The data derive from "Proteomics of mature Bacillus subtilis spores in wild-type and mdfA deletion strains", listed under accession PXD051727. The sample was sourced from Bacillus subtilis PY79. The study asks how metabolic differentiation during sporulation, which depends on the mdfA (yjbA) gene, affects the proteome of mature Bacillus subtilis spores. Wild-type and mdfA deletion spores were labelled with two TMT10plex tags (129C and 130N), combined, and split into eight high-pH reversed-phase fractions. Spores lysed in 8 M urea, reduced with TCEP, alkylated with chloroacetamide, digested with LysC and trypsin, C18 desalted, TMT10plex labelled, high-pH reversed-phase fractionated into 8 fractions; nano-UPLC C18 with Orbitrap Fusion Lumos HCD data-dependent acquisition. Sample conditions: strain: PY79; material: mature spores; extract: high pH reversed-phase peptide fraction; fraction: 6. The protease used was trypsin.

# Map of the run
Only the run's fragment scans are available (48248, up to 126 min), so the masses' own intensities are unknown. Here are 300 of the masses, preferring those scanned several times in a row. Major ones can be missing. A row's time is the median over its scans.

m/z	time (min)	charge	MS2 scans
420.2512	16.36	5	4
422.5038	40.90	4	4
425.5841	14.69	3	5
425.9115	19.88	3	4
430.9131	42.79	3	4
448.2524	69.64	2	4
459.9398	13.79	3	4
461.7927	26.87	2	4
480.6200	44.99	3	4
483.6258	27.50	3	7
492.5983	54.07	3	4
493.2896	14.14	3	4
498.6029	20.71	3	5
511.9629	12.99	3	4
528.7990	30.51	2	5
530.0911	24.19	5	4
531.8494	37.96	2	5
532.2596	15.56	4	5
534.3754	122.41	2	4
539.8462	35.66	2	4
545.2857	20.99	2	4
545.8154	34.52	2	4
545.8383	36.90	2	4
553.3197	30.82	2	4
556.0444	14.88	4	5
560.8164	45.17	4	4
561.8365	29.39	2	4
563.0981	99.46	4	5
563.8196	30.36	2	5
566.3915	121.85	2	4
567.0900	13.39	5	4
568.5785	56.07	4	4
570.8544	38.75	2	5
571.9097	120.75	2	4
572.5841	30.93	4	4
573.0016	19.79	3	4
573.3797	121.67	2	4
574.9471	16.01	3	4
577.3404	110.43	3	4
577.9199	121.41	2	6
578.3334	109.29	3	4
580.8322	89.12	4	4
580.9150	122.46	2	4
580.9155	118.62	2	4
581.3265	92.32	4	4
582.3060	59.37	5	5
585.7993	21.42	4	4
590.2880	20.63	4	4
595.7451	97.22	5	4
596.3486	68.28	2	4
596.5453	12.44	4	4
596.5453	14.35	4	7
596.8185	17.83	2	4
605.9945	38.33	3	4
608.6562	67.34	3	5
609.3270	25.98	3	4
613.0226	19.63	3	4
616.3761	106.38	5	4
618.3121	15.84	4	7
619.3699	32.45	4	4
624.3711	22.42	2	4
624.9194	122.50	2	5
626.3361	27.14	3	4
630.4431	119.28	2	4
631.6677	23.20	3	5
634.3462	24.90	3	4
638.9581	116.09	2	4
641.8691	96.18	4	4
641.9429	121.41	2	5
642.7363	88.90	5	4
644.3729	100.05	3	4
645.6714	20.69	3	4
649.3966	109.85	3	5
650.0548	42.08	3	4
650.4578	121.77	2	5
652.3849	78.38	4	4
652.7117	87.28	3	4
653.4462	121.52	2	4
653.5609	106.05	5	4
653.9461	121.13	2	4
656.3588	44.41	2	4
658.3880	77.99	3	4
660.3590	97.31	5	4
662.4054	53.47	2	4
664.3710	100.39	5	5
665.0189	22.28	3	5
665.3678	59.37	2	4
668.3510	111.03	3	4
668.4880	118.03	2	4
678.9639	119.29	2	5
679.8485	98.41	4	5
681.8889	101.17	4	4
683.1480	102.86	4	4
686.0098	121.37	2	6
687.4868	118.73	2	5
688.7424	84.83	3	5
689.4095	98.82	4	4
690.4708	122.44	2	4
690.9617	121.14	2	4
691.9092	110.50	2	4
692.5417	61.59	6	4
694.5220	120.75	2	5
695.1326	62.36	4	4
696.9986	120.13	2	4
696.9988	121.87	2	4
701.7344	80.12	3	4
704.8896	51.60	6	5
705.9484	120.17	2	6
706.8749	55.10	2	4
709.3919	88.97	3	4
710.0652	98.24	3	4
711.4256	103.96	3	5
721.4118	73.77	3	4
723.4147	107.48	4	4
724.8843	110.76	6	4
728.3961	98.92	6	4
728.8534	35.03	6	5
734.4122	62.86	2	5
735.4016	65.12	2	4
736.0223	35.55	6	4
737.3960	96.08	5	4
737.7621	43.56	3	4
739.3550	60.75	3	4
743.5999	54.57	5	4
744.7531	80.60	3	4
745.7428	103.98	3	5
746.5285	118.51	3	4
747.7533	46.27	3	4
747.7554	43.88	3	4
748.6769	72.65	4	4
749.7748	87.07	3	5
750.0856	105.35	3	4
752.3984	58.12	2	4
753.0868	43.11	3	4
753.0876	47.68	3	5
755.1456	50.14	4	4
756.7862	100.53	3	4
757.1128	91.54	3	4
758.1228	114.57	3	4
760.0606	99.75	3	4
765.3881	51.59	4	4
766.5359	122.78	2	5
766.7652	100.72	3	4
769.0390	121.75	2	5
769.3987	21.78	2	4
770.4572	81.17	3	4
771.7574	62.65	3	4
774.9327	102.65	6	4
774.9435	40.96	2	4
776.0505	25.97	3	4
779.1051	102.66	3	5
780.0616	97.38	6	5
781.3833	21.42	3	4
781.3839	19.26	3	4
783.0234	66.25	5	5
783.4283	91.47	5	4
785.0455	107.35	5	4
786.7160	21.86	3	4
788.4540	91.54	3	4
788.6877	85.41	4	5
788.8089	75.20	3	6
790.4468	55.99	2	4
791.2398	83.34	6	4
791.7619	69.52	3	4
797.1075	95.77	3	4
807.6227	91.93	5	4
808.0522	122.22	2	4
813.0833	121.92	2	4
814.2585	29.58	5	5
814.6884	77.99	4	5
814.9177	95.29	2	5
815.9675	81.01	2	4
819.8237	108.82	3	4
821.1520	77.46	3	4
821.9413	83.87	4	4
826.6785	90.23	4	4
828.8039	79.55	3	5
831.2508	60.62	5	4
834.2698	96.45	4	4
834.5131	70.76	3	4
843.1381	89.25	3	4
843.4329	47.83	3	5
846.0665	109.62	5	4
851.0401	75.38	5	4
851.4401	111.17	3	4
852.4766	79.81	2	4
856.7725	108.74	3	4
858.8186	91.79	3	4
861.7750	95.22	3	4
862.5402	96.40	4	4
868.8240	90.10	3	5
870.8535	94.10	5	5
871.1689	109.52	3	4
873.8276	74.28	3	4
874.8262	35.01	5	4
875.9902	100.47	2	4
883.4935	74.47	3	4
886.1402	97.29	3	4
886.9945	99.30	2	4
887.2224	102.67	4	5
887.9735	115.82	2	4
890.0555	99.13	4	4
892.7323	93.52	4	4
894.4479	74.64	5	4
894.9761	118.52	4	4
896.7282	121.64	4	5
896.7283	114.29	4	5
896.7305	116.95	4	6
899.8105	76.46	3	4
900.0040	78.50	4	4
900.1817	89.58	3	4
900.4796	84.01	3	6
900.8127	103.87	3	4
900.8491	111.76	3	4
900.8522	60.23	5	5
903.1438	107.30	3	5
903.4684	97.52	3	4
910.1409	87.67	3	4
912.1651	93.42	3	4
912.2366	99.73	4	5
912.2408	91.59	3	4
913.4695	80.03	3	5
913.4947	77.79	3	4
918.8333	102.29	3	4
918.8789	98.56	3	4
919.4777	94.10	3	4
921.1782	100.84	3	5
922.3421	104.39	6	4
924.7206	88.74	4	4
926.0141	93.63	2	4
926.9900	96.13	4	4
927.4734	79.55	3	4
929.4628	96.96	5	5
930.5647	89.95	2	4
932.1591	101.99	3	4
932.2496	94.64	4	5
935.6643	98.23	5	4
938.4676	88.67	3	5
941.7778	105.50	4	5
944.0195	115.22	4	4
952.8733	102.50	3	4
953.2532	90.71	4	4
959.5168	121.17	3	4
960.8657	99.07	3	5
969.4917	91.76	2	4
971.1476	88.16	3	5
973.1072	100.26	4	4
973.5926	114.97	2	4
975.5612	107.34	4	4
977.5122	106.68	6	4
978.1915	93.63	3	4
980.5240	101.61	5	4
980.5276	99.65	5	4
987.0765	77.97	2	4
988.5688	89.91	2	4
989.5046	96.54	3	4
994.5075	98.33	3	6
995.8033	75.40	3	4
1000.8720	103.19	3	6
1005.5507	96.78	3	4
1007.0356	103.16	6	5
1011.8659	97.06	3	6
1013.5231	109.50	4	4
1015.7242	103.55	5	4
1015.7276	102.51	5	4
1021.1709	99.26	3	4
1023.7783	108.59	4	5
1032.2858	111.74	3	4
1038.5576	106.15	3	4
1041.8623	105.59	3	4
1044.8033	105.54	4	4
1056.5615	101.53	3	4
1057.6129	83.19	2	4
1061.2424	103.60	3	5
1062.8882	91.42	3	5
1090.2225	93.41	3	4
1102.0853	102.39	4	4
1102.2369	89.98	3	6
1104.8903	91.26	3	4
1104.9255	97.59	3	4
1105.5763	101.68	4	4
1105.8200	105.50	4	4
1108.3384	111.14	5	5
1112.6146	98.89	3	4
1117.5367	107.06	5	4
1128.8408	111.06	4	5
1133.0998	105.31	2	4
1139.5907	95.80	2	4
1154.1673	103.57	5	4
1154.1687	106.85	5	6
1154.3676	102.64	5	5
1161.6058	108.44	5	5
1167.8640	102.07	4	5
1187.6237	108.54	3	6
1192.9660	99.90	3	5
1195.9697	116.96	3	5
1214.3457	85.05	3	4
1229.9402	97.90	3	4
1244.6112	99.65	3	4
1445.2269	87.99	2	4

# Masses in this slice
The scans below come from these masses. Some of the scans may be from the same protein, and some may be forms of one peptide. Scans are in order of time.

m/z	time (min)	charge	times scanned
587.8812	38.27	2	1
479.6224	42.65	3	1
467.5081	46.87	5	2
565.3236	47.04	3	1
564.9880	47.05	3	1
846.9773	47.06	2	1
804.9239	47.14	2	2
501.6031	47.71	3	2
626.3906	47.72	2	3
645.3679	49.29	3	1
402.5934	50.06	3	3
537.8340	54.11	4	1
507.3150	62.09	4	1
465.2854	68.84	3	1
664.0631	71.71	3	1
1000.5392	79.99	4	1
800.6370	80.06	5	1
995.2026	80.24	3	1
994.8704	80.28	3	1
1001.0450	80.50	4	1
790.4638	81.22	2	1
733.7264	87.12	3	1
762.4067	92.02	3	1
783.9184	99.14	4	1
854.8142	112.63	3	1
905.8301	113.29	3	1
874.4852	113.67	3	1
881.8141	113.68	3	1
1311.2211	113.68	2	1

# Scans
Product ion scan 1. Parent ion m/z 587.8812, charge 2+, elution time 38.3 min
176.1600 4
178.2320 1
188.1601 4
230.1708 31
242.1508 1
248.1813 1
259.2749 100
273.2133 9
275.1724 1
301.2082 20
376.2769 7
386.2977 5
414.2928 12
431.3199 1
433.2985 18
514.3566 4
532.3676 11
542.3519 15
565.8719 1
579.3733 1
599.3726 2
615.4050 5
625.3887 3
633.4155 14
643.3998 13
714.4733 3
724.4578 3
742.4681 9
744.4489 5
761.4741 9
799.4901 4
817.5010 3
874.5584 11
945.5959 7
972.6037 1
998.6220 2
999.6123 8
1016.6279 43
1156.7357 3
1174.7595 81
Labelled peaks: 376.2769 [y1 +K(+229.16)] | 433.2985 [y2 +G] | 532.3676 [y3 +V] | 633.4155 [y4 +T] | 761.4741 [y5 +Q] | 874.5584 [y6 +L] | 301.2082 [b1 +(+229.16)-A] | 414.2928 [b2 +L] | 542.3519 [b3 +Q] | 643.3998 [b4 +T] | 742.4681 [b5 +V] | 799.4901 [b6 +G] | 615.4050 [y4-18] | 744.4489 [y5-17] | 625.3887 [b4-18] | 724.4578 [b5-18] | 273.2133 [a1] | 386.2977 [a2] | 514.3566 [a3] | 714.4733 [a5] | 579.3733 [precursor-17^2+] | 1174.7595 [precursor] | 230.1708 [intact tag]
Sequences that fit: {"(+229.16)-ALQTVGK(+229.16)": 0.99}
Source protein: Surfactin synthase subunit 1 (srfAA, P27206)

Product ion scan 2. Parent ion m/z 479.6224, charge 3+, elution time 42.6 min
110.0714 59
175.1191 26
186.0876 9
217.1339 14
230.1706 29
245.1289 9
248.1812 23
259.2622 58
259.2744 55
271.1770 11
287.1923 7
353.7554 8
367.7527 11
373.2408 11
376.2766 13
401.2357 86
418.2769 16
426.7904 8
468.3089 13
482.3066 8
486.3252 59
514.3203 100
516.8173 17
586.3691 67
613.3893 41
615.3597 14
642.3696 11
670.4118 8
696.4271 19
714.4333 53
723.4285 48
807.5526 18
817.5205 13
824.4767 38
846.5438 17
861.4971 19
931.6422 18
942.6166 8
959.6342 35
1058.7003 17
Labelled peaks: 175.1191 [y1 +R] | 586.3691 [y5] | 723.4285 [y6 +H] | 824.4767 [y7 +T] | 287.1923 [b1 +(+229.16)-G] | 401.2357 [b2 +N] | 514.3203 [b3 +I] | 613.3893 [b4 +V] | 714.4333 [b5 +T] | 271.1770 [y2-17] | 696.4271 [b5-18] | 373.2408 [a2] | 486.3252 [a3] | 186.0876 [internal AN] | 110.0714 [imm(H)] | 230.1706 [intact tag]
Sequences that fit: {"(+229.16)-GNIVTHANILR": 0.99}
Source protein: Surfactin synthase subunit 1 (srfAA, P27206)

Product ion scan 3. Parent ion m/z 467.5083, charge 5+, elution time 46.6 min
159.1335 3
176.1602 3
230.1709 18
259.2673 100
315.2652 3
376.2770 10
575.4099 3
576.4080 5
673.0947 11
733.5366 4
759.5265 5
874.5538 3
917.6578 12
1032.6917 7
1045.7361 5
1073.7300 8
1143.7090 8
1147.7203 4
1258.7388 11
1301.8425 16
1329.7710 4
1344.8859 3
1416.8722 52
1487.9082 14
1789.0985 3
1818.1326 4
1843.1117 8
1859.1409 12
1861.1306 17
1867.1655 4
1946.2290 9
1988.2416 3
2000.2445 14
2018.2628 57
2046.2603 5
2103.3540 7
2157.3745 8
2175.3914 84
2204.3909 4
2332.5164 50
Labelled peaks: none made
Sequences that fit: unknown

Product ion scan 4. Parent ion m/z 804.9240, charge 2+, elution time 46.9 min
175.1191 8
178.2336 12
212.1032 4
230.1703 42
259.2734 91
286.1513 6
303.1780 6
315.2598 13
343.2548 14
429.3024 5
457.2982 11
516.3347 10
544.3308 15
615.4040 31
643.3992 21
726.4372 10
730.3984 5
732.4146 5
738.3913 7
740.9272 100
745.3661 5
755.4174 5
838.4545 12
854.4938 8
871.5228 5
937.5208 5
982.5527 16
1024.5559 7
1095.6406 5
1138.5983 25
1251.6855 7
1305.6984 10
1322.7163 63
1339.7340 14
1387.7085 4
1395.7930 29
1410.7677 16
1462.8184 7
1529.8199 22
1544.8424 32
Labelled peaks: 175.1191 [y1 +R] | 303.1780 [y2 +Q] | 343.2548 [b1 +(+229.16)-L] | 457.2982 [b2 +N] | 544.3308 [b3 +S] | 643.3992 [b4 +V] | 286.1513 [y2-17] | 755.4174 [y6-64] | 726.4372 [b5-64] | 854.4938 [b6-64] | 982.5527 [b7-64] | 1095.6406 [b8-64] | 315.2598 [a1] | 429.3024 [a2] | 516.3347 [a3] | 615.4040 [a4] | 230.1703 [intact tag]
Sequences that fit: {"(+229.16)-LNSVM(+15.99)QQLM(+15.99)QR": 0.99}
Source protein: Surfactin synthase subunit 1 (srfAA, P27206)

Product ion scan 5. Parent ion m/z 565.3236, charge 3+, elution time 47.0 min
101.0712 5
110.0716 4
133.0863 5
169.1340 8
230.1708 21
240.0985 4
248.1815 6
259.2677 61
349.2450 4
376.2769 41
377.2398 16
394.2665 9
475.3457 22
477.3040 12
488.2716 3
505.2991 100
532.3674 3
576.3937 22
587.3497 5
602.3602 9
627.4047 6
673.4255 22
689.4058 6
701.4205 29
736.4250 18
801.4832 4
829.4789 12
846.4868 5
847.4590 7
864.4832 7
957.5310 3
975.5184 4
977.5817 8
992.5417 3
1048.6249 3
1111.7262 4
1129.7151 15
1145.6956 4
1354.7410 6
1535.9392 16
Labelled peaks: 376.2769 [y1 +K(+229.16)] | 475.3457 [y2 +V] | 576.3937 [y3 +T] | 736.4250 [y4 +C(+57.02)] | 864.4832 [y5 +Q] | 992.5417 [y6 +Q] | 377.2398 [b1 +(+229.16)-F] | 505.2991 [b2 +Q] | 701.4205 [b4 +PV] | 829.4789 [b5 +Q] | 957.5310 [b6 +Q] | 847.4590 [y5-17] | 975.5184 [y6-17] | 488.2716 [b2-17] | 349.2450 [a1] | 477.3040 [a2] | 673.4255 [a4] | 801.4832 [a5] | 101.0712 [imm(Q)] | 230.1708 [intact tag]
Sequences that fit: {"(+229.16)-FQPVQQC(+57.02)TVK(+229.16) isolated at M+1": 0.99}
Source protein: Dihydroneopterin aldolase (folB, P28823)

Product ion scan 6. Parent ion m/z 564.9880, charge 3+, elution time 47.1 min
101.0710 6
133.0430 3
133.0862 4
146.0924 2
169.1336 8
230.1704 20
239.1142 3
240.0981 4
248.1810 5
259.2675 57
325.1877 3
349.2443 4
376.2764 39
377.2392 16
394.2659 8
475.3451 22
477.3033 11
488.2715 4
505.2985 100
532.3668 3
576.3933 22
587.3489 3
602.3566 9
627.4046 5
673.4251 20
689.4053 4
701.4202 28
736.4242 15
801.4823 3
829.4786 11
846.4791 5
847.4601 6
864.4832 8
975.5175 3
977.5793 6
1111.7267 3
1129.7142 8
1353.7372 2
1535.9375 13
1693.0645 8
Labelled peaks: 376.2764 [y1 +K(+229.16)] | 475.3451 [y2 +V] | 576.3933 [y3 +T] | 736.4242 [y4 +C(+57.02)] | 864.4832 [y5 +Q] | 377.2392 [b1 +(+229.16)-F] | 505.2985 [b2 +Q] | 602.3566 [b3 +P] | 701.4202 [b4 +V] | 829.4786 [b5 +Q] | 846.4791 [y5-18] | 847.4601 [y5-17] | 975.5175 [y6-17] | 488.2715 [b2-17] | 349.2443 [a1] | 477.3033 [a2] | 673.4251 [a4] | 801.4823 [a5] | 325.1877 [internal QPV] | 101.0710 [imm(Q)] | 133.0430 [imm(C(cam))] | 230.1704 [intact tag]
Sequences that fit: {"(+229.16)-FQPVQQC(+57.02)TVK(+229.16)": 0.99}
Source protein: Dihydroneopterin aldolase (folB, P28823)

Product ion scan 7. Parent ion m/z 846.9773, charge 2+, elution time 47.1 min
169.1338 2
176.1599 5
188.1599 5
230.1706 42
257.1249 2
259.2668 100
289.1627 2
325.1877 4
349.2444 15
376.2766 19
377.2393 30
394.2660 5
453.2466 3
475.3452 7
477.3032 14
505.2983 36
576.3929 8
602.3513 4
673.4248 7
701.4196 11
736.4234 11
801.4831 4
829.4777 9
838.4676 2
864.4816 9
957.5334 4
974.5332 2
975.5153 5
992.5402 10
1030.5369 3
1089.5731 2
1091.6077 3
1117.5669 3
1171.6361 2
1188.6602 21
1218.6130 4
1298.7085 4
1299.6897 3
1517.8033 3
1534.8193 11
The same neutral mass as scan 6, in a different charge state and at about the same time. Shared peaks include that scan's b3, b4, b5, y1, y2, y3, y4 and y5.
Labelled peaks: 376.2766 [y1 +K(+229.16)] | 475.3452 [y2 +V] | 576.3929 [y3 +T] | 736.4234 [y4 +C(+57.02)] | 864.4816 [y5 +Q] | 992.5402 [y6 +Q] | 1091.6077 [y7 +V] | 1188.6602 [y8 +P] | 377.2393 [b1 +(+229.16)-F] | 505.2983 [b2 +Q] | 602.3513 [b3 +P] | 701.4196 [b4 +V] | 829.4777 [b5 +Q] | 957.5334 [b6 +Q] | 1117.5669 [b7 +C(+57.02)] | 1218.6130 [b8 +T] | 974.5332 [y6-18] | 975.5153 [y6-17] | 1171.6361 [y8-17] | 1298.7085 [y9-18] | 349.2444 [a1] | 477.3032 [a2] | 673.4248 [a4] | 801.4831 [a5] | 1089.5731 [a7] | 838.4676 [precursor-17^2+] | 257.1249 [internal QQ] | 325.1877 [internal QPV] | 453.2466 [internal QPVQ] | 230.1706 [intact tag]
Sequences that fit: {"(+229.16)-FQPVQQC(+57.02)TVK(+229.16)": 0.99}
Source protein: Dihydroneopterin aldolase (folB, P28823)

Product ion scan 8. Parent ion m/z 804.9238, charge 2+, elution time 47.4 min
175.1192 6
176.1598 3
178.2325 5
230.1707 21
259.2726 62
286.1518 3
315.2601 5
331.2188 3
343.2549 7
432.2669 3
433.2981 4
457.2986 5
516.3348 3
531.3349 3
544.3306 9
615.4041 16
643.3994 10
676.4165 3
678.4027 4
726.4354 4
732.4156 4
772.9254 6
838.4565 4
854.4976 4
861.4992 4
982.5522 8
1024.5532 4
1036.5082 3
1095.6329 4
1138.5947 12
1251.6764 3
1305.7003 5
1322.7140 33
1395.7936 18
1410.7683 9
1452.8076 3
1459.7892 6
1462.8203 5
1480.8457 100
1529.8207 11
The same precursor as scan 4. The peaks in common include scan 4's b1, b2, b3, b4 and y1.
Labelled peaks: 175.1192 [y1 +R] | 343.2549 [b1 +(+229.16)-L] | 457.2986 [b2 +N] | 544.3306 [b3 +S] | 643.3994 [b4 +V] | 286.1518 [y2-17] | 726.4354 [b5-64] | 854.4976 [b6-64] | 982.5522 [b7-64] | 1095.6329 [b8-64] | 315.2601 [a1] | 516.3348 [a3] | 615.4041 [a4] | 772.9254 [precursor-64^2+] | 230.1707 [intact tag]
Sequences that fit: {"(+229.16)-LNSVM(+15.99)QQLM(+15.99)QR": 0.90}
Source protein: Surfactin synthase subunit 1 (srfAA, P27206)

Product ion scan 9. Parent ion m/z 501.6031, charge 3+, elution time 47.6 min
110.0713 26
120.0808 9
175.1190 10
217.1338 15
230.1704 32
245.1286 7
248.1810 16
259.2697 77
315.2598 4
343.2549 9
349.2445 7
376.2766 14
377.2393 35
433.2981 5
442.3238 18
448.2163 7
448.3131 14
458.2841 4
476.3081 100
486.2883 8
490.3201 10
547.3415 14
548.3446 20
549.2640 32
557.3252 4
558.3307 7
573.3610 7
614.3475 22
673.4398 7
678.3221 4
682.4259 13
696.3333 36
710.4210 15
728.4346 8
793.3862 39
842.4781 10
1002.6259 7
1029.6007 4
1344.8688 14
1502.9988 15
Labelled peaks: 175.1190 [y1 +R] | 448.2163 [y4 +SGE] | 549.2640 [y5 +T] | 696.3333 [y6 +F] | 793.3862 [y7 +P] | 377.2393 [b1 +(+229.16)-F] | 476.3081 [b2 +V] | 573.3610 [b3 +P] | 710.4210 [b4 +H] | 678.3221 [y6-18] | 349.2445 [a1] | 448.3131 [a2] | 682.4259 [a4] | 217.1338 [internal PF-28] | 245.1286 [internal PF] | 110.0713 [imm(H)] | 120.0808 [imm(F)] | 230.1704 [intact tag]
Sequences that fit: {"(+229.16)-FVPHPFTSGER": 0.99}
Source protein: Surfactin synthase subunit 1 (srfAA, P27206)
Probable second peptide in the scan: (+229.16)-NAAAGLNLGGGK(+229.16)/3 at m/z 500.97, with 376.2766 [y1] | 433.2981 [y2] | 486.2883 [b3] | 490.3201 [y3] | 547.3415 [y4] | 557.3252 [b4] | 614.3475 [b5]

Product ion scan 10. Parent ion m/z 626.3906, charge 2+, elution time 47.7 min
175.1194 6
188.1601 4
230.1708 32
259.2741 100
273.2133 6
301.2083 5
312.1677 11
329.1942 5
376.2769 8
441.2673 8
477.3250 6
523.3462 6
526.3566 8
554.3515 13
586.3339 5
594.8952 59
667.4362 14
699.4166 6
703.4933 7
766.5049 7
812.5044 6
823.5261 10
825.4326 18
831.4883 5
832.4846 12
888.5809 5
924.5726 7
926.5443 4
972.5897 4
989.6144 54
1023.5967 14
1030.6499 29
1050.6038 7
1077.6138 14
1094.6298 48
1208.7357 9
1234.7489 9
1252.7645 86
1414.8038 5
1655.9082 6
Labelled peaks: 376.2769 [y1 +K(+229.16)] | 477.3250 [y2 +T] | 703.4933 [y4 +LL] | 301.2083 [b1 +(+229.16)-A] | 812.5044 [b6-64] | 273.2133 [a1] | 230.1708 [intact tag]
Sequences that fit: {"(+229.16)-AM(+15.99)TLLTK(+229.16)": 0.90}
Source protein: Surfactin synthase subunit 1 (srfAA, P27206)

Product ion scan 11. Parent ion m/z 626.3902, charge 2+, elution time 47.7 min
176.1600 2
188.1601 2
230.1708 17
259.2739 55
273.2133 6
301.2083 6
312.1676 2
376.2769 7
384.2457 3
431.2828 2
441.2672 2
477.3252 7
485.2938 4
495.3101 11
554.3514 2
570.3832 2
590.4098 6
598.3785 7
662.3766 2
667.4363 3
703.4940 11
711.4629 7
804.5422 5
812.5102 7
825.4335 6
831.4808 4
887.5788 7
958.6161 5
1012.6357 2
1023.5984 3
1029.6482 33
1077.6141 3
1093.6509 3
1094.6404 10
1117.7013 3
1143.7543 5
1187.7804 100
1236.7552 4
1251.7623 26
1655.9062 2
The same precursor as scan 10 and at about the same time. Recurring here: scan 10's b1, y1, y2 and y4.
Labelled peaks: 376.2769 [y1 +K(+229.16)] | 477.3252 [y2 +T] | 590.4098 [y3 +L] | 703.4940 [y4 +L] | 804.5422 [y5 +T] | 301.2083 [b1 +(+229.16)-A] | 662.3766 [b4 +M(+15.99)TL] | 887.5788 [y6-64] | 384.2457 [b2-64] | 485.2938 [b3-64] | 598.3785 [b4-64] | 711.4629 [b5-64] | 812.5102 [b6-64] | 273.2133 [a1] | 230.1708 [intact tag]
Sequences that fit: {"(+229.16)-AM(+15.99)TLLTK(+229.16)": 0.90}
Source protein: Surfactin synthase subunit 1 (srfAA, P27206)

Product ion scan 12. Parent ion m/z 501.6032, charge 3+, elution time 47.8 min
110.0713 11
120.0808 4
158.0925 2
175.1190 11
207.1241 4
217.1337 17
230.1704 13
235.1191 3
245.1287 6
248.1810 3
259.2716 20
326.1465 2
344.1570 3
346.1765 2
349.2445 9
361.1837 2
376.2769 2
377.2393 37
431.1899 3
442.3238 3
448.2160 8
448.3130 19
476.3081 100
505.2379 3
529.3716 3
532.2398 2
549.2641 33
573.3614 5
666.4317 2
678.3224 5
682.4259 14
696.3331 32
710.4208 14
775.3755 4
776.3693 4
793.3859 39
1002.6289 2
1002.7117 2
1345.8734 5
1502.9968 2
Same precursor as scan 9 and at about the same time. Shared peaks include scan 9's b2, b3, b4, y1, y4, y5, y6 and y7.
Labelled peaks: 175.1190 [y1 +R] | 361.1837 [y3 +GE] | 448.2160 [y4 +S] | 549.2641 [y5 +T] | 696.3331 [y6 +F] | 793.3859 [y7 +P] | 377.2393 [b1 +(+229.16)-F] | 476.3081 [b2 +V] | 573.3614 [b3 +P] | 710.4208 [b4 +H] | 158.0925 [y1-17] | 344.1570 [y3-17] | 431.1899 [y4-17] | 532.2398 [y5-17] | 678.3224 [y6-18] | 775.3755 [y7-18] | 349.2445 [a1] | 448.3130 [a2] | 682.4259 [a4] | 207.1241 [internal PH-28] | 217.1337 [internal PF-28] | 235.1191 [internal PH] | 245.1287 [internal PF] | 346.1765 [internal PFT] | 110.0713 [imm(H)] | 120.0808 [imm(F)] | 230.1704 [intact tag]
Sequences that fit: {"(+229.16)-FVPHPFTSGER": 0.99}
Source protein: Surfactin synthase subunit 1 (srfAA, P27206)

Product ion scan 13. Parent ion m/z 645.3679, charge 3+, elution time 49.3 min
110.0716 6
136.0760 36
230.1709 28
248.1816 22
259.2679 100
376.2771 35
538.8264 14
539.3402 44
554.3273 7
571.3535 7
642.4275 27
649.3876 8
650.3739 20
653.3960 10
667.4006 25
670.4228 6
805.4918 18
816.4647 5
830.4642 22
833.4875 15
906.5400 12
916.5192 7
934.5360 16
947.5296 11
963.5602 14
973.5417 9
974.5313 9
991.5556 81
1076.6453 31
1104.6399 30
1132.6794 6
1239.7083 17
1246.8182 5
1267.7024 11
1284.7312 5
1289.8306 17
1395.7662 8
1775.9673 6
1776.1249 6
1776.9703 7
Labelled peaks: 376.2771 [y1 +K(+229.16)] | 539.3402 [y2 +Y] | 667.4006 [y3 +Q] | 830.4642 [y4 +Y] | 571.3535 [b3 +(+229.16)-RGQ] | 670.4228 [b4 +V] | 833.4875 [b5 +Y] | 934.5360 [b6 +T] | 991.5556 [b7 +G] | 1104.6399 [b8 +L] | 1267.7024 [b9 +Y] | 1395.7662 [b10 +Q] | 649.3876 [y3-18] | 650.3739 [y3-17] | 554.3273 [b3-17] | 653.3960 [b4-17] | 816.4647 [b5-17] | 916.5192 [b6-18] | 973.5417 [b7-18] | 974.5313 [b7-17] | 642.4275 [a4] | 805.4918 [a5] | 906.5400 [a6] | 963.5602 [a7] | 1076.6453 [a8] | 1239.7083 [a9] | 136.0760 [imm(Y)] | 230.1709 [intact tag]
Sequences that fit: {"(+229.16)-RGQVYTGLYQYK(+229.16)": 0.99}
Source protein: tRNA threonylcarbamoyladenosine biosynthesis protein TsaB (tsaB, O05516)

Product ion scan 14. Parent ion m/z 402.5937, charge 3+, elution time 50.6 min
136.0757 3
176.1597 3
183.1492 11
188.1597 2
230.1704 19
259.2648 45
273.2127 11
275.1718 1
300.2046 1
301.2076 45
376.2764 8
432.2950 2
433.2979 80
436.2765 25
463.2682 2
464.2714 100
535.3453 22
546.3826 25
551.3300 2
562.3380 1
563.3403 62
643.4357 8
Labelled peaks: 376.2764 [y1 +K(+229.16)] | 433.2979 [y2 +G] | 546.3826 [y3 +I] | 643.4357 [y4 +P] | 301.2076 [b1 +(+229.16)-A] | 464.2714 [b2 +Y] | 563.3403 [b3 +V] | 273.2127 [a1] | 436.2765 [a2] | 535.3453 [a3] | 136.0757 [imm(Y)] | 230.1704 [intact tag]
Sequences that fit: {"(+229.16)-AYVPIGK(+229.16)": 0.99}
Source protein: Surfactin synthase subunit 1 (srfAA, P27206) (or a close relative)

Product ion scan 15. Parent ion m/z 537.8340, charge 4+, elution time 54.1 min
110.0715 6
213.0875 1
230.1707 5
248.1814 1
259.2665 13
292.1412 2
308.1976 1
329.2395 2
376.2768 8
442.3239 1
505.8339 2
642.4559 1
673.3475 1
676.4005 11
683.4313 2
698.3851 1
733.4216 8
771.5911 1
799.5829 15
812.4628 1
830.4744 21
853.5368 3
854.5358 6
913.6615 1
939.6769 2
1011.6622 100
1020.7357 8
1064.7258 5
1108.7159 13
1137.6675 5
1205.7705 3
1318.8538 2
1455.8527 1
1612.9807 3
Labelled peaks: 376.2768 [y1 +K(+229.16)] | 676.4005 [y3 +HY] | 733.4216 [y4 +G] | 830.4744 [y5 +P] | 1137.6675 [y8 +PPI] | 329.2395 [b1 +(+229.16)-V] | 442.3239 [b2 +I] | 799.5829 [b3 +K(+229.16)] | 1011.6622 [b5 +PD] | 1108.7159 [b6 +P] | 1205.7705 [b7 +P] | 1318.8538 [b8 +I] | 771.5911 [a3] | 213.0875 [internal PD] | 292.1412 [internal PGH] | 308.1976 [internal PPI] | 683.4313 [internal IK(+229.16)PD] | 110.0715 [imm(H)] | 230.1707 [intact tag]
Sequences that fit: {"(+229.16)-VIK(+229.16)PDPPIPGHYK(+229.16)": 0.99}
Source protein: Dihydroneopterin aldolase (folB, P28823)

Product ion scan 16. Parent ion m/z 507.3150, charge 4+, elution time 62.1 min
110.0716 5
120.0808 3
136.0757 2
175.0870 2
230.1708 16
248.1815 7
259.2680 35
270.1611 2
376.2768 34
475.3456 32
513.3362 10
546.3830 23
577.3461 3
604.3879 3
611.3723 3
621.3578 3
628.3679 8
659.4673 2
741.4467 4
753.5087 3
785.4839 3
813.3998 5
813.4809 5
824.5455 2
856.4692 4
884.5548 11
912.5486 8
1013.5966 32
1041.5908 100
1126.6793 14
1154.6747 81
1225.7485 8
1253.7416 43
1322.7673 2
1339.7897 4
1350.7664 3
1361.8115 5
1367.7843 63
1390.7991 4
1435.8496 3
Labelled peaks: 376.2768 [y1 +K(+229.16)] | 475.3456 [y2 +V] | 546.3830 [y3 +A] | 659.4673 [y4 +I] | 813.4809 [b5] | 912.5486 [b6 +V] | 1041.5908 [b7 +E] | 1154.6747 [b8 +I] | 1253.7416 [b9 +V] | 1367.7843 [b10 +N] | 1350.7664 [b10-17] | 785.4839 [a5] | 884.5548 [a6] | 1013.5966 [a7] | 1126.6793 [a8] | 1225.7485 [a9] | 1339.7897 [a10] | 230.1708 [intact tag]
Sequences that fit: {"(+229.16)-TRPQTVEIVNIAVK(+229.16)": 0.99}
Source protein: Uncharacterized N-acetyltransferase YvbK (yvbK, O32248)

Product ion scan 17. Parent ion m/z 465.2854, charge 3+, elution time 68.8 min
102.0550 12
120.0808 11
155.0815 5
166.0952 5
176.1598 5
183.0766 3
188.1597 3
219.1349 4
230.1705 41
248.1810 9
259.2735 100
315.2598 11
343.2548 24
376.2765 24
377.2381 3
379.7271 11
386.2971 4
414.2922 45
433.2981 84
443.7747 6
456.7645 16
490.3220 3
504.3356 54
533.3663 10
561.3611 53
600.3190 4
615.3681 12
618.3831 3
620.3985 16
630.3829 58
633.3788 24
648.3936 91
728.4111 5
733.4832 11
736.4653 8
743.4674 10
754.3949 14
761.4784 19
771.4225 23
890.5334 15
Labelled peaks: 376.2765 [y1 +K(+229.16)] | 433.2981 [y2 +G] | 504.3356 [y3 +A] | 633.3788 [y4 +E] | 343.2548 [b1 +(+229.16)-I] | 414.2922 [b2 +A] | 561.3611 [b3 +F] | 648.3936 [b4 +S] | 761.4784 [b5 +L] | 615.3681 [y4-18] | 630.3829 [b4-18] | 743.4674 [b5-18] | 315.2598 [a1] | 386.2971 [a2] | 533.3663 [a3] | 620.3985 [a4] | 733.4832 [a5] | 102.0550 [imm(E)] | 120.0808 [imm(F)] | 230.1705 [intact tag]
Sequences that fit: {"(+229.16)-IAFSLEAGK(+229.16)": 0.99}
Source protein: Surfactin synthase subunit 1 (srfAA, P27206)

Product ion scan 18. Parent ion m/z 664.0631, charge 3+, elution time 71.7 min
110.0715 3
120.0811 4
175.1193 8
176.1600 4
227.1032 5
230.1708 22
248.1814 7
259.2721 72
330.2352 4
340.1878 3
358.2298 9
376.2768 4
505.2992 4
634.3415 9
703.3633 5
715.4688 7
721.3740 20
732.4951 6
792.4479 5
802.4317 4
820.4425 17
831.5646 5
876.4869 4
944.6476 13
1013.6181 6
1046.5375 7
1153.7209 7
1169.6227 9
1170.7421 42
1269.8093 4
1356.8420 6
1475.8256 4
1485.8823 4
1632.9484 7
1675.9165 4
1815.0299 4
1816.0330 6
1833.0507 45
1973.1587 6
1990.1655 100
Labelled peaks: 175.1193 [y1 +R] | 732.4951 [y4 +SLK(+229.16)] | 831.5646 [y5 +V] | 944.6476 [y6 +L] | 1170.7421 [y8 +PE] | 1269.8093 [y9 +V] | 1356.8420 [y10 +S] | 1485.8823 [y11 +E] | 1632.9484 [y12 +F] | 358.2298 [b1 +(+229.16)-Q] | 505.2992 [b2 +F] | 634.3415 [b3 +E] | 721.3740 [b4 +S] | 820.4425 [b5 +V] | 1046.5375 [b7 +PE] | 715.4688 [y4-17] | 1153.7209 [y8-17] | 703.3633 [b4-18] | 802.4317 [b5-18] | 330.2352 [a1] | 792.4479 [a5] | 1990.1655 [precursor] | 340.1878 [internal PEL] | 120.0811 [imm(F)] | 230.1708 [intact tag]
Sequences that fit: {"(+229.16)-QFESVPELVSLK(+229.16)R": 0.99}
Source protein: Surfactin synthase subunit 1 (srfAA, P27206)

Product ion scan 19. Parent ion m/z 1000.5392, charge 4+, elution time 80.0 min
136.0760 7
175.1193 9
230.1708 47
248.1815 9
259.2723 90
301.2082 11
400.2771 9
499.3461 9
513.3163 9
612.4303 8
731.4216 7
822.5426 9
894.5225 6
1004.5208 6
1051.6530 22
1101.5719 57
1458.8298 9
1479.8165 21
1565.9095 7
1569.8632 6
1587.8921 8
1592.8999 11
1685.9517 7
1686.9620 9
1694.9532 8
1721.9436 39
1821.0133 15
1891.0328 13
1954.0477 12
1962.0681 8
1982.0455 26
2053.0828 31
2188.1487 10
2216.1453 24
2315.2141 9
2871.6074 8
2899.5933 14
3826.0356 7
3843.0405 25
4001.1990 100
Labelled peaks: 175.1193 [y1 +R] | 513.3163 [y5] | 731.4216 [y7 +FA] | 1004.5208 [y10 +GSE] | 1101.5719 [y11 +P] | 1458.8298 [y12 +K(+229.16)] | 1685.9517 [y14 +VQ] | 301.2082 [b1 +(+229.16)-A] | 400.2771 [b2 +V] | 499.3461 [b3 +V] | 612.4303 [b4 +L] | 1051.6530 [b8] | 1479.8165 [b12] | 1592.8999 [b13 +L] | 1721.9436 [b14 +E] | 1821.0133 [b15 +V] | 1569.8632 [y13-17] | 822.5426 [b6-17] | 136.0760 [imm(Y)] | 230.1708 [intact tag] | 1686.9620 [y14 iso1]
Sequences that fit: {"(+229.16)-AVVLARPDEQGNLEVC(+57.02)AYVVQK(+229.16)PGSEFAPAGLR": 0.99}
Source protein: Surfactin synthase subunit 1 (srfAA, P27206)

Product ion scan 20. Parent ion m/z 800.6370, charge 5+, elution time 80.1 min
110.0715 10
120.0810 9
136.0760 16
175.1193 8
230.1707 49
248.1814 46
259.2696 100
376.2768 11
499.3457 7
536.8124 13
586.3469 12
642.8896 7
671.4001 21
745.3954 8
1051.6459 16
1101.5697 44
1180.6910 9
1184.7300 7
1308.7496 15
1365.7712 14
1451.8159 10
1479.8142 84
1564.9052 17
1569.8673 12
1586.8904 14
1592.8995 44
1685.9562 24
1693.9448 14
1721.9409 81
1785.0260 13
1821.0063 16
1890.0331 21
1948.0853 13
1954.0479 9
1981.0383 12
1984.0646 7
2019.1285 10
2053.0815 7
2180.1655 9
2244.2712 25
Same neutral mass as scan 19, in a different charge state and at about the same time. Recurring here: scan 19's b8, b12, b13, b14, b15, y1, y11 and y14.
Labelled peaks: 175.1193 [y1 +R] | 1101.5697 [y11] | 1586.8904 [y13 +QK(+229.16)] | 1685.9562 [y14 +V] | 1785.0260 [y15 +V] | 1948.0853 [y16 +Y] | 2019.1285 [y17 +A] | 499.3457 [b3 +(+229.16)-AVV] | 1051.6459 [b8] | 1180.6910 [b9 +E] | 1308.7496 [b10 +Q] | 1365.7712 [b11 +G] | 1479.8142 [b12 +N] | 1592.8995 [b13 +L] | 1721.9409 [b14 +E] | 1821.0063 [b15 +V] | 1981.0383 [b16 +C(+57.02)] | 1569.8673 [y13-17] | 1451.8159 [a12] | 1564.9052 [a13] | 1693.9448 [a14] | 120.0810 [imm(F)] | 136.0760 [imm(Y)] | 230.1707 [intact tag]
Sequences that fit: {"(+229.16)-AVVLARPDEQGNLEVC(+57.02)AYVVQK(+229.16)PGSEFAPAGLR": 0.99}
Source protein: Surfactin synthase subunit 1 (srfAA, P27206)

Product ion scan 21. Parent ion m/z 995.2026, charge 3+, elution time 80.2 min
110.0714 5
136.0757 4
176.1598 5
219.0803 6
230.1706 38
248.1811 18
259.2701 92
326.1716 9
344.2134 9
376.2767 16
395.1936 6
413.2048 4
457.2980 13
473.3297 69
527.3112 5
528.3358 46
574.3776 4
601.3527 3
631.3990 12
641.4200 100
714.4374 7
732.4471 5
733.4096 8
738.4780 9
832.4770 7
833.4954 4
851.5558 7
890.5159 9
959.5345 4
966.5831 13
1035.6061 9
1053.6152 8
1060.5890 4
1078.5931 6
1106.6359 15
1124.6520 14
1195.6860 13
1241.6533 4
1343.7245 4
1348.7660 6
Labelled peaks: 376.2767 [y1 +K(+229.16)] | 473.3297 [y2 +P] | 574.3776 [y3 +T] | 631.3990 [y4 +G] | 732.4471 [y5 +T] | 833.4954 [y6 +T] | 890.5159 [y7 +G] | 1078.5931 [y9 +TS] | 1241.6533 [y10 +Y] | 344.2134 [b1 +(+229.16)-N] | 457.2980 [b2 +L] | 528.3358 [b3 +A] | 641.4200 [b4 +L] | 738.4780 [b5 +P] | 851.5558 [b6 +L] | 966.5831 [b7 +D] | 1053.6152 [b8 +S] | 1124.6520 [b9 +A] | 1195.6860 [b10 +A] | 714.4374 [y5-18] | 959.5345 [y8-18] | 1060.5890 [y9-18] | 1035.6061 [b8-18] | 1106.6359 [b9-18] | 219.0803 [internal AM(+15.99)] | 326.1716 [internal PLD] | 413.2048 [internal PLDS] | 136.0757 [imm(Y)] | 230.1706 [intact tag]
Sequences that fit: {"(+229.16)-NLALPLDSAAM(+15.99)ANLTYTSGTTGTPK(+229.16) isolated at M+1": 0.95}
Source protein: Surfactin synthase subunit 1 (srfAA, P27206)

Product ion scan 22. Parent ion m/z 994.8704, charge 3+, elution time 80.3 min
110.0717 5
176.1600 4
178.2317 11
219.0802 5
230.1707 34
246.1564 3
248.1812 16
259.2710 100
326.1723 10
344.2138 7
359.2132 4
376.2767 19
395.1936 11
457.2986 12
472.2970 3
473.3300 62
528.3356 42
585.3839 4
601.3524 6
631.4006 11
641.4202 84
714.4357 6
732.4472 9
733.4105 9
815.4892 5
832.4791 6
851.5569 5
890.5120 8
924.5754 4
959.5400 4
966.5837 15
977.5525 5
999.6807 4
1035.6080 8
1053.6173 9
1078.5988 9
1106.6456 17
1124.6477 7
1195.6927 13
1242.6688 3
Labelled peaks: 376.2767 [y1 +K(+229.16)] | 473.3300 [y2 +P] | 631.4006 [y4 +GT] | 732.4472 [y5 +T] | 890.5120 [y7 +GT] | 977.5525 [y8 +S] | 1078.5988 [y9 +T] | 344.2138 [b1 +(+229.16)-N] | 457.2986 [b2 +L] | 528.3356 [b3 +A] | 641.4202 [b4 +L] | 851.5569 [b6 +PL] | 966.5837 [b7 +D] | 1053.6173 [b8 +S] | 1124.6477 [b9 +A] | 1195.6927 [b10 +A] | 714.4357 [y5-18] | 815.4892 [y6-18] | 959.5400 [y8-18] | 1035.6080 [b8-18] | 1106.6456 [b9-18] | 219.0802 [internal AM(+15.99)] | 326.1723 [internal PLD] | 230.1707 [intact tag]
Sequences that fit: {"(+229.16)-NLALPLDSAAM(+15.99)ANLTYTSGTTGTPK(+229.16)": 0.99}
Source protein: Surfactin synthase subunit 1 (srfAA, P27206)

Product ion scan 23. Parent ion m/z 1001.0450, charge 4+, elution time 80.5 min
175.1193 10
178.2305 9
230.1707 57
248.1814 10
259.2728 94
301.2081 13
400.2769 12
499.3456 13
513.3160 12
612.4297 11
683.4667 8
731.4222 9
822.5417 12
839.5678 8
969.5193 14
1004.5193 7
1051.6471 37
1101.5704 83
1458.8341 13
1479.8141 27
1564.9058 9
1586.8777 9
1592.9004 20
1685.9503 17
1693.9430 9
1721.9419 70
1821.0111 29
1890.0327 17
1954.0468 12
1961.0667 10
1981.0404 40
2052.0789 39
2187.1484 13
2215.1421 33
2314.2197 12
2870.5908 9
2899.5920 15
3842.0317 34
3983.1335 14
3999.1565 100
Labelled peaks: 175.1193 [y1 +R] | 513.3160 [y5] | 731.4222 [y7 +FA] | 1004.5193 [y10 +GSE] | 1101.5704 [y11 +P] | 1458.8341 [y12 +K(+229.16)] | 1586.8777 [y13 +Q] | 1685.9503 [y14 +V] | 301.2081 [b1 +(+229.16)-A] | 400.2769 [b2 +V] | 499.3456 [b3 +V] | 612.4297 [b4 +L] | 683.4667 [b5 +A] | 839.5678 [b6 +R] | 1051.6471 [b8 +PD] | 1479.8141 [b12] | 1592.9004 [b13 +L] | 1721.9419 [b14 +E] | 1821.0111 [b15 +V] | 1981.0404 [b16 +C(+57.02)] | 2052.0789 [b17 +A] | 2215.1421 [b18 +Y] | 2314.2197 [b19 +V] | 822.5417 [b6-17] | 1564.9058 [a13] | 1693.9430 [a14] | 2187.1484 [a18] | 3999.1565 [precursor] | 230.1707 [intact tag]
Sequences that fit: {"(+229.16)-AVVLARPDEQGNLEVC(+57.02)AYVVQK(+229.16)PGSEFAPAGLR isolated at M+2": 0.99}
Source protein: Surfactin synthase subunit 1 (srfAA, P27206)

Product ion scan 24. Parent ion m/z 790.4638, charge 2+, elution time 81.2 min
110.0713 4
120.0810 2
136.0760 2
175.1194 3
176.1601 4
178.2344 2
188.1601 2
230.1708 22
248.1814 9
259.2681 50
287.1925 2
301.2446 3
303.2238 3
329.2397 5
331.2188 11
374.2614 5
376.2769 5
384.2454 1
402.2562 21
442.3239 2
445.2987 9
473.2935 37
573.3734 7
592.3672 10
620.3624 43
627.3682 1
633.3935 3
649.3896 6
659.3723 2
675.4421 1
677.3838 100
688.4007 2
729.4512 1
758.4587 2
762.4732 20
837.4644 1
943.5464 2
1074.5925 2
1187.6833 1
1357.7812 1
Labelled peaks: 175.1194 [y1 +R] | 573.3734 [y5] | 688.4007 [y6 +N(+0.98)] | 329.2397 [b1 +(+229.16)-V] | 442.3239 [b2 +I] | 1074.5925 [y10-64] | 1187.6833 [y11-64] | 729.4512 [b5-64] | 943.5464 [b7-64] | 301.2446 [a1] | 758.4587 [precursor-64^2+] | 120.0810 [imm(F)] | 230.1708 [intact tag]
Sequences that fit: {"(+229.16)-VIGM(+15.99)FVN(+0.98)TLALR": 0.35, "(+229.16)-VIGM(+15.99)FVNTLALR isolated at M+1": 0.10}
Either deamidation, or the instrument picked a heavier isotope.
Source protein: Surfactin synthase subunit 1 (srfAA, P27206) (or a close relative), if the peptide is right

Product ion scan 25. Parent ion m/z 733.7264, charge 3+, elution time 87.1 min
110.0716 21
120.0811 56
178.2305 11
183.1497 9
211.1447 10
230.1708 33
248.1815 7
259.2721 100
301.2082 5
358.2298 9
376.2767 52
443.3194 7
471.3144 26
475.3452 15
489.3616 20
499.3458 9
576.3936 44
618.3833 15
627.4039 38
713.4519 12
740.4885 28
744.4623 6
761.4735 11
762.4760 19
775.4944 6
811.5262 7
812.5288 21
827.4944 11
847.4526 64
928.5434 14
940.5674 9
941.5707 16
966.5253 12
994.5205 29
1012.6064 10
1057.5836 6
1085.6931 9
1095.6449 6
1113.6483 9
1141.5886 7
Labelled peaks: 376.2767 [y1 +K(+229.16)] | 489.3616 [y2 +L] | 576.3936 [y3 +S] | 713.4519 [y4 +H] | 827.4944 [y6 +GG] | 928.5434 [y7 +T] | 1057.5836 [y8 +E] | 301.2082 [b1 +(+229.16)-A] | 358.2298 [b2 +G] | 471.3144 [b3 +I] | 618.3833 [b4 +F] | 847.4526 [b6 +DN] | 994.5205 [b7 +F] | 1141.5886 [b8 +F] | 443.3194 [a3] | 966.5253 [a7] | 110.0716 [imm(H)] | 120.0811 [imm(F)] | 230.1708 [intact tag]
Sequences that fit: {"(+229.16)-AGIFDNFFETGGHSLK(+229.16) isolated at M+1": 0.99}
Source protein: Surfactin synthase subunit 1 (srfAA, P27206)

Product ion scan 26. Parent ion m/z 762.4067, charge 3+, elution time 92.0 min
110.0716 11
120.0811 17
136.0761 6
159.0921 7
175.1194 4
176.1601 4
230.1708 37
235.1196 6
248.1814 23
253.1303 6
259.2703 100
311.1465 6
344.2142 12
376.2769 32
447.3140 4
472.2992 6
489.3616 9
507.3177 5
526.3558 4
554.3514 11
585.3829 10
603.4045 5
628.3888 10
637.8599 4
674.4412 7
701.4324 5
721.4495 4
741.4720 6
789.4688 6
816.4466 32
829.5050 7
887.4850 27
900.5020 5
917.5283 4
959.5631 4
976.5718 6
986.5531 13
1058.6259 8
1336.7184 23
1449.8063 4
Labelled peaks: 376.2769 [y1 +K(+229.16)] | 489.3616 [y2 +I] | 603.4045 [y3 +N] | 674.4412 [y4 +A] | 789.4688 [y5 +N(+0.98)] | 917.5283 [y6 +Q] | 344.2142 [b1 +(+229.16)-N] | 554.3514 [b3 +PL] | 816.4466 [b5 +FD] | 887.4850 [b6 +A] | 986.5531 [b7 +V] | 900.5020 [y6-17] | 526.3558 [a3] | 120.0811 [imm(F)] | 230.1708 [intact tag]
Sequences that fit: {"(+229.16)-NPLFDAVFSM(+15.99)QN(+0.98)ANIK(+229.16) isolated at M+1": 0.90}
Source protein: Surfactin synthase subunit 1 (srfAA, P27206)

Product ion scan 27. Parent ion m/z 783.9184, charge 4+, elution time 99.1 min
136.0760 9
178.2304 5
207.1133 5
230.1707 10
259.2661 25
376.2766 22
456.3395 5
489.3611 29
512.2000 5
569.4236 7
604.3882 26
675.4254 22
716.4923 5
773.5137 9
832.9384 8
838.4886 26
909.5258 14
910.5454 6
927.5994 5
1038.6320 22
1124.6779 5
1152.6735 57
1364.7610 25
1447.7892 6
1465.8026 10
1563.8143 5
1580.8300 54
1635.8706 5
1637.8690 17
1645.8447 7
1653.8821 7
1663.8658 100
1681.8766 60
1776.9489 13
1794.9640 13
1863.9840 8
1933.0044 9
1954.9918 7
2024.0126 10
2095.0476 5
Labelled peaks: 376.2766 [y1 +K(+229.16)] | 489.3611 [y2 +L] | 1933.0044 [y14-18] | 1863.9840 [b15-17] | 230.1707 [intact tag]
Sequences that fit: {"(+229.16)-N(+0.98)GLLEQVVPDQNVMLADWLEM(+15.99)LK(+229.16) isolated at M+2": 0.25, "(+229.16)-RSMGFMMAC(+57.02)QNIAGSALITFALRK(+229.16)": 0.05}
Source protein: tRNA threonylcarbamoyladenosine biosynthesis protein TsaB (tsaB, O05516), if the peptide is right

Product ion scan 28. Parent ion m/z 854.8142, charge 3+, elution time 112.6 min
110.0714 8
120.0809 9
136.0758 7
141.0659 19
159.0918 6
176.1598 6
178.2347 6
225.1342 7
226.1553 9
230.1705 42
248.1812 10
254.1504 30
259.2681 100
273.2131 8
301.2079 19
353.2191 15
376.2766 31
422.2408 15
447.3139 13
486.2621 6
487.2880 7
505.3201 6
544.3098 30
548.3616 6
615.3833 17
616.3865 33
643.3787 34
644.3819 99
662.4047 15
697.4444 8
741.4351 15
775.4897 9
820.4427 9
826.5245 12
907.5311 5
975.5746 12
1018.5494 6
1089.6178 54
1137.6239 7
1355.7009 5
Labelled peaks: 376.2766 [y1 +K(+229.16)] | 505.3201 [y2 +E] | 820.4427 [b5] | 1018.5494 [b7 +PT] | 120.0809 [imm(F)] | 230.1705 [intact tag]
Sequences that fit: {"(+229.16)-DLFQSPTVEGLAQVIASAEK(+229.16) isolated at M+1": 0.60}
Source protein: Surfactin synthase subunit 1 (srfAA, P27206), if the peptide is right

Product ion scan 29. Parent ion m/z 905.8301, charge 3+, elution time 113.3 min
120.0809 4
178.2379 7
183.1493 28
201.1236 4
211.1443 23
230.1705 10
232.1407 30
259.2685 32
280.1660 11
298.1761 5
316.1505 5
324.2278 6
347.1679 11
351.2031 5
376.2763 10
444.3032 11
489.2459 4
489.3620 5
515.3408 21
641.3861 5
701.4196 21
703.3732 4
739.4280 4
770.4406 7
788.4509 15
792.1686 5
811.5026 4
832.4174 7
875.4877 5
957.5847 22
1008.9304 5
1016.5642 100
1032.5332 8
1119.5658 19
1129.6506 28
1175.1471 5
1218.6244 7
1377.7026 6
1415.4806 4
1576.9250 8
Labelled peaks: 232.1407 [y2 +GR] | 347.1679 [y3 +N(+0.98)] | 489.2459 [y5 +AA] | 703.3732 [y7 +TL] | 832.4174 [y8 +E] | 1032.5332 [y10 +SL] | 1119.5658 [y11 +S] | 1218.6244 [y12 +V] | 444.3032 [b2 +(+229.16)-TL] | 515.3408 [b3 +A] | 701.4196 [b4 +W] | 788.4509 [b5 +S] | 1016.5642 [b7 +LD] | 1129.6506 [b8 +I] | 770.4406 [b5-18] | 183.1493 [internal IP-28] | 201.1236 [internal SL] | 211.1443 [internal IP] | 280.1660 [internal PIS-18] | 298.1761 [internal PIS] | 316.1505 [internal SLD] | 324.2278 [internal IPI] | 230.1705 [intact tag]
Sequences that fit: {"(+229.16)-TLAWSLDIPISAVSSLETLAAN(+0.98)GR": 0.99}
Source protein: tRNA threonylcarbamoyladenosine biosynthesis protein TsaB (tsaB, O05516)

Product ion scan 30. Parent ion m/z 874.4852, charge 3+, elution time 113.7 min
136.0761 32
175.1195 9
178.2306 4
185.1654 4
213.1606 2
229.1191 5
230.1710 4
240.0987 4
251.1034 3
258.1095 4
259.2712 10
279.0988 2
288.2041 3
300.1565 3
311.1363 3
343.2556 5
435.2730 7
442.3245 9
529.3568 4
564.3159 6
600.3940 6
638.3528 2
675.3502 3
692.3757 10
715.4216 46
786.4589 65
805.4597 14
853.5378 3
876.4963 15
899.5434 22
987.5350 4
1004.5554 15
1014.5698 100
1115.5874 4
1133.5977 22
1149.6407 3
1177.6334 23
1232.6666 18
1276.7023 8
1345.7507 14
Labelled peaks: 175.1195 [y1 +R] | 288.2041 [y2 +I] | 435.2730 [y3 +F] | 564.3159 [y4 +E] | 692.3757 [y5 +Q] | 805.4597 [y6 +I] | 876.4963 [y7 +A] | 1004.5554 [y8 +Q] | 1133.5977 [y9 +E] | 1232.6666 [y10 +V] | 1345.7507 [y11 +L] | 343.2556 [b1 +(+229.16)-L] | 442.3245 [b2 +V] | 529.3568 [b3 +S] | 600.3940 [b4 +A] | 715.4216 [b5 +D] | 786.4589 [b6 +A] | 899.5434 [b7 +I] | 1014.5698 [b8 +D] | 1177.6334 [b9 +Y] | 1276.7023 [b10 +V] | 675.3502 [y5-17] | 987.5350 [y8-17] | 1115.5874 [y9-18] | 1149.6407 [a9] | 185.1654 [internal VL-28] | 213.1606 [internal VL] | 229.1191 [internal ID] | 240.0987 [internal EQ-18] | 251.1034 [internal DY-28] | 258.1095 [internal EQ] | 279.0988 [internal DY] | 300.1565 [internal DAI] | 136.0761 [imm(Y)] | 230.1710 [intact tag]
Sequences that fit: {"(+229.16)-LVSADAIDYVLVEQAIQEFIR": 0.99}
Source protein: Surfactin synthase subunit 1 (srfAA, P27206)

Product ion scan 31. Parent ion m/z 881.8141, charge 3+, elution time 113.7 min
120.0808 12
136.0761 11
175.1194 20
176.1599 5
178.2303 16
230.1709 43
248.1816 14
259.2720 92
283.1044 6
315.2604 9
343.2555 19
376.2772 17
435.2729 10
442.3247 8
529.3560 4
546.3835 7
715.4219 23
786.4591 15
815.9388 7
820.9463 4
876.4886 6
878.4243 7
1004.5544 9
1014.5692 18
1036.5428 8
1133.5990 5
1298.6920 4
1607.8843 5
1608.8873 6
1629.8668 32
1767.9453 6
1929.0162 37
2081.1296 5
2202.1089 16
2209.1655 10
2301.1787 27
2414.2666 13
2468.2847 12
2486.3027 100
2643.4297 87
Compared with scan 30, this peptide measures about 21.99 Da heavier. Shared peaks include that scan's b3, b5, b6, y1, y3, y7, y8 and y9. Shifted by that mass: that scan's b8 to 1036.5428, b10 to 1298.6920.
Labelled peaks: 175.1194 [y1 +R] | 435.2729 [y3 +FI] | 876.4886 [y7] | 1004.5544 [y8 +Q] | 1133.5990 [y9 +E] | 1607.8843 [y13] | 1929.0162 [y16 +AID(+21.98)] | 2202.1089 [y19 +SAD] | 2301.1787 [y20 +V] | 343.2555 [b1 +(+229.16)-L] | 442.3247 [b2 +V] | 529.3560 [b3 +S] | 715.4219 [b5 +AD] | 786.4591 [b6 +A] | 1036.5428 [b8 +ID(+21.98)] | 1298.6920 [b10 +YV] | 1767.9453 [b14] | 2209.1655 [b18] | 315.2604 [a1] | 2643.4297 [precursor] | 120.0808 [imm(F)] | 136.0761 [imm(Y)] | 230.1709 [intact tag] | 1608.8873 [y13 iso1]
Sequences that fit: {"(+229.16)-LVSADAIDYVLVEQAIQEFIR and a sodium ion in place of a proton (+21.982 Da), position not fixed by the fragments": 0.90}
Source protein: Surfactin synthase subunit 1 (srfAA, P27206)

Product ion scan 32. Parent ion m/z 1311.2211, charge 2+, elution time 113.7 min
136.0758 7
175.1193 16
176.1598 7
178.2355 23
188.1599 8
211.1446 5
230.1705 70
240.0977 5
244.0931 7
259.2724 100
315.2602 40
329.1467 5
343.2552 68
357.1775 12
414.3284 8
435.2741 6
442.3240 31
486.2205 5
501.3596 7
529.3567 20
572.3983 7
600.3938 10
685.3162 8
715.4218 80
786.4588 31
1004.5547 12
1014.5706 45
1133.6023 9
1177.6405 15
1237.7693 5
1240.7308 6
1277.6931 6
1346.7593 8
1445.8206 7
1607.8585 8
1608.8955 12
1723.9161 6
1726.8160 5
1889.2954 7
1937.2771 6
The same neutral mass as scan 30, in a different charge state and at about the same time. The peaks in common include scan 30's b5, b6, b8, b9, y1, y3, y8 and y9.
Labelled peaks: 175.1193 [y1 +R] | 435.2741 [y3 +FI] | 1004.5547 [y8] | 1133.6023 [y9 +E] | 343.2552 [b1 +(+229.16)-L] | 442.3240 [b2 +V] | 529.3567 [b3 +S] | 600.3938 [b4 +A] | 715.4218 [b5 +D] | 786.4588 [b6 +A] | 1014.5706 [b8 +ID] | 1177.6405 [b9 +Y] | 315.2602 [a1] | 414.3284 [a2] | 501.3596 [a3] | 572.3983 [a4] | 329.1467 [internal EQA] | 357.1775 [internal VEQ] | 136.0758 [imm(Y)] | 230.1705 [intact tag]
Sequences that fit: {"(+229.16)-LVSADAIDYVLVEQAIQEFIR": 0.99}
Source protein: Surfactin synthase subunit 1 (srfAA, P27206)

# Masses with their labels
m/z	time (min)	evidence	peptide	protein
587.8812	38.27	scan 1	(+229.16)-ALQTVGK(+229.16)	srfAA
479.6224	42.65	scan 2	(+229.16)-GNIVTHANILR	srfAA
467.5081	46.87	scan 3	unlabelled	-
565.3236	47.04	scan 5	(+229.16)-FQPVQQC(+57.02)TVK(+229.16) isolated at M+1	folB
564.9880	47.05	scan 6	(+229.16)-FQPVQQC(+57.02)TVK(+229.16)	folB
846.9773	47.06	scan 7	(+229.16)-FQPVQQC(+57.02)TVK(+229.16)	folB
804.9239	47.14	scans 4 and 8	(+229.16)-LNSVM(+15.99)QQLM(+15.99)QR	srfAA
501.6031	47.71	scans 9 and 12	(+229.16)-FVPHPFTSGER	srfAA
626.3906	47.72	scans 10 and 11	(+229.16)-AM(+15.99)TLLTK(+229.16)	srfAA
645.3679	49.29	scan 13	(+229.16)-RGQVYTGLYQYK(+229.16)	tsaB
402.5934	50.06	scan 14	(+229.16)-AYVPIGK(+229.16)	srfAA (or a close relative)
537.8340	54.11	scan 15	(+229.16)-VIK(+229.16)PDPPIPGHYK(+229.16)	folB
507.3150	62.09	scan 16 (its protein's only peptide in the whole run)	(+229.16)-TRPQTVEIVNIAVK(+229.16)	yvbK (rests on one peptide)
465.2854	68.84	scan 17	(+229.16)-IAFSLEAGK(+229.16)	srfAA
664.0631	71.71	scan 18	(+229.16)-QFESVPELVSLK(+229.16)R	srfAA
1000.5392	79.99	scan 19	(+229.16)-AVVLARPDEQGNLEVC(+57.02)AYVVQK(+229.16)PGSEFAPAGLR	srfAA
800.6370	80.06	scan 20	(+229.16)-AVVLARPDEQGNLEVC(+57.02)AYVVQK(+229.16)PGSEFAPAGLR	srfAA
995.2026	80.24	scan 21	(+229.16)-NLALPLDSAAM(+15.99)ANLTYTSGTTGTPK(+229.16) isolated at M+1	srfAA
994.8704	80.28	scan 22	(+229.16)-NLALPLDSAAM(+15.99)ANLTYTSGTTGTPK(+229.16)	srfAA
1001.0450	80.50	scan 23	(+229.16)-AVVLARPDEQGNLEVC(+57.02)AYVVQK(+229.16)PGSEFAPAGLR isolated at M+2	srfAA
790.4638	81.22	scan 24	(+229.16)-VIGM(+15.99)FVN(+0.98)TLALR (only a guess)	srfAA (or a close relative), if the peptide is right
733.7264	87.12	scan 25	(+229.16)-AGIFDNFFETGGHSLK(+229.16) isolated at M+1	srfAA
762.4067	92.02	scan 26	(+229.16)-NPLFDAVFSM(+15.99)QN(+0.98)ANIK(+229.16) isolated at M+1	srfAA
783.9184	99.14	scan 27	(+229.16)-N(+0.98)GLLEQVVPDQNVMLADWLEM(+15.99)LK(+229.16) isolated at M+2 (only a guess)	tsaB, if the peptide is right
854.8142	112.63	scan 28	(+229.16)-DLFQSPTVEGLAQVIASAEK(+229.16) isolated at M+1 (uncertain)	srfAA, if the peptide is right
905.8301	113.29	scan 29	(+229.16)-TLAWSLDIPISAVSSLETLAAN(+0.98)GR	tsaB
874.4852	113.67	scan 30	(+229.16)-LVSADAIDYVLVEQAIQEFIR	srfAA
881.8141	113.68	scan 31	(+229.16)-LVSADAIDYVLVEQAIQEFIR, carrying a sodium ion in place of a proton (+21.982 Da) at an undetermined site	srfAA
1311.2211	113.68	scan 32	(+229.16)-LVSADAIDYVLVEQAIQEFIR	srfAA

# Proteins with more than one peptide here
- Scans 1, 2, 4, 8, 9, 10, 11, 12, 14, 17, 18, 19, 20, 21, 22, 23, 25, 26, 30, 31 and 32: 13 peptides of Surfactin synthase subunit 1 (srfAA, P27206). These scans cover residues 36-56, 202-214, 775-781, 889-921, 993-1015, 1640-1675, 1781-1787, 1869-1879, 2140-2150, 2310-2318 and 2429-2444 of its 3587 residues. 1 of the peptides could also come from a close relative. Scans 24 and 28 may belong here too.
- Scans 5, 6, 7 and 15: 2 peptides of Dihydroneopterin aldolase (folB, P28823). These scans cover residues 87-109 of its 120 residues.
- Scans 13 and 29: 2 peptides of tRNA threonylcarbamoyladenosine biosynthesis protein TsaB (tsaB, O05516). These scans cover residues 81-104 and 118-129 of its 229 residues. Scan 27 may belong here too.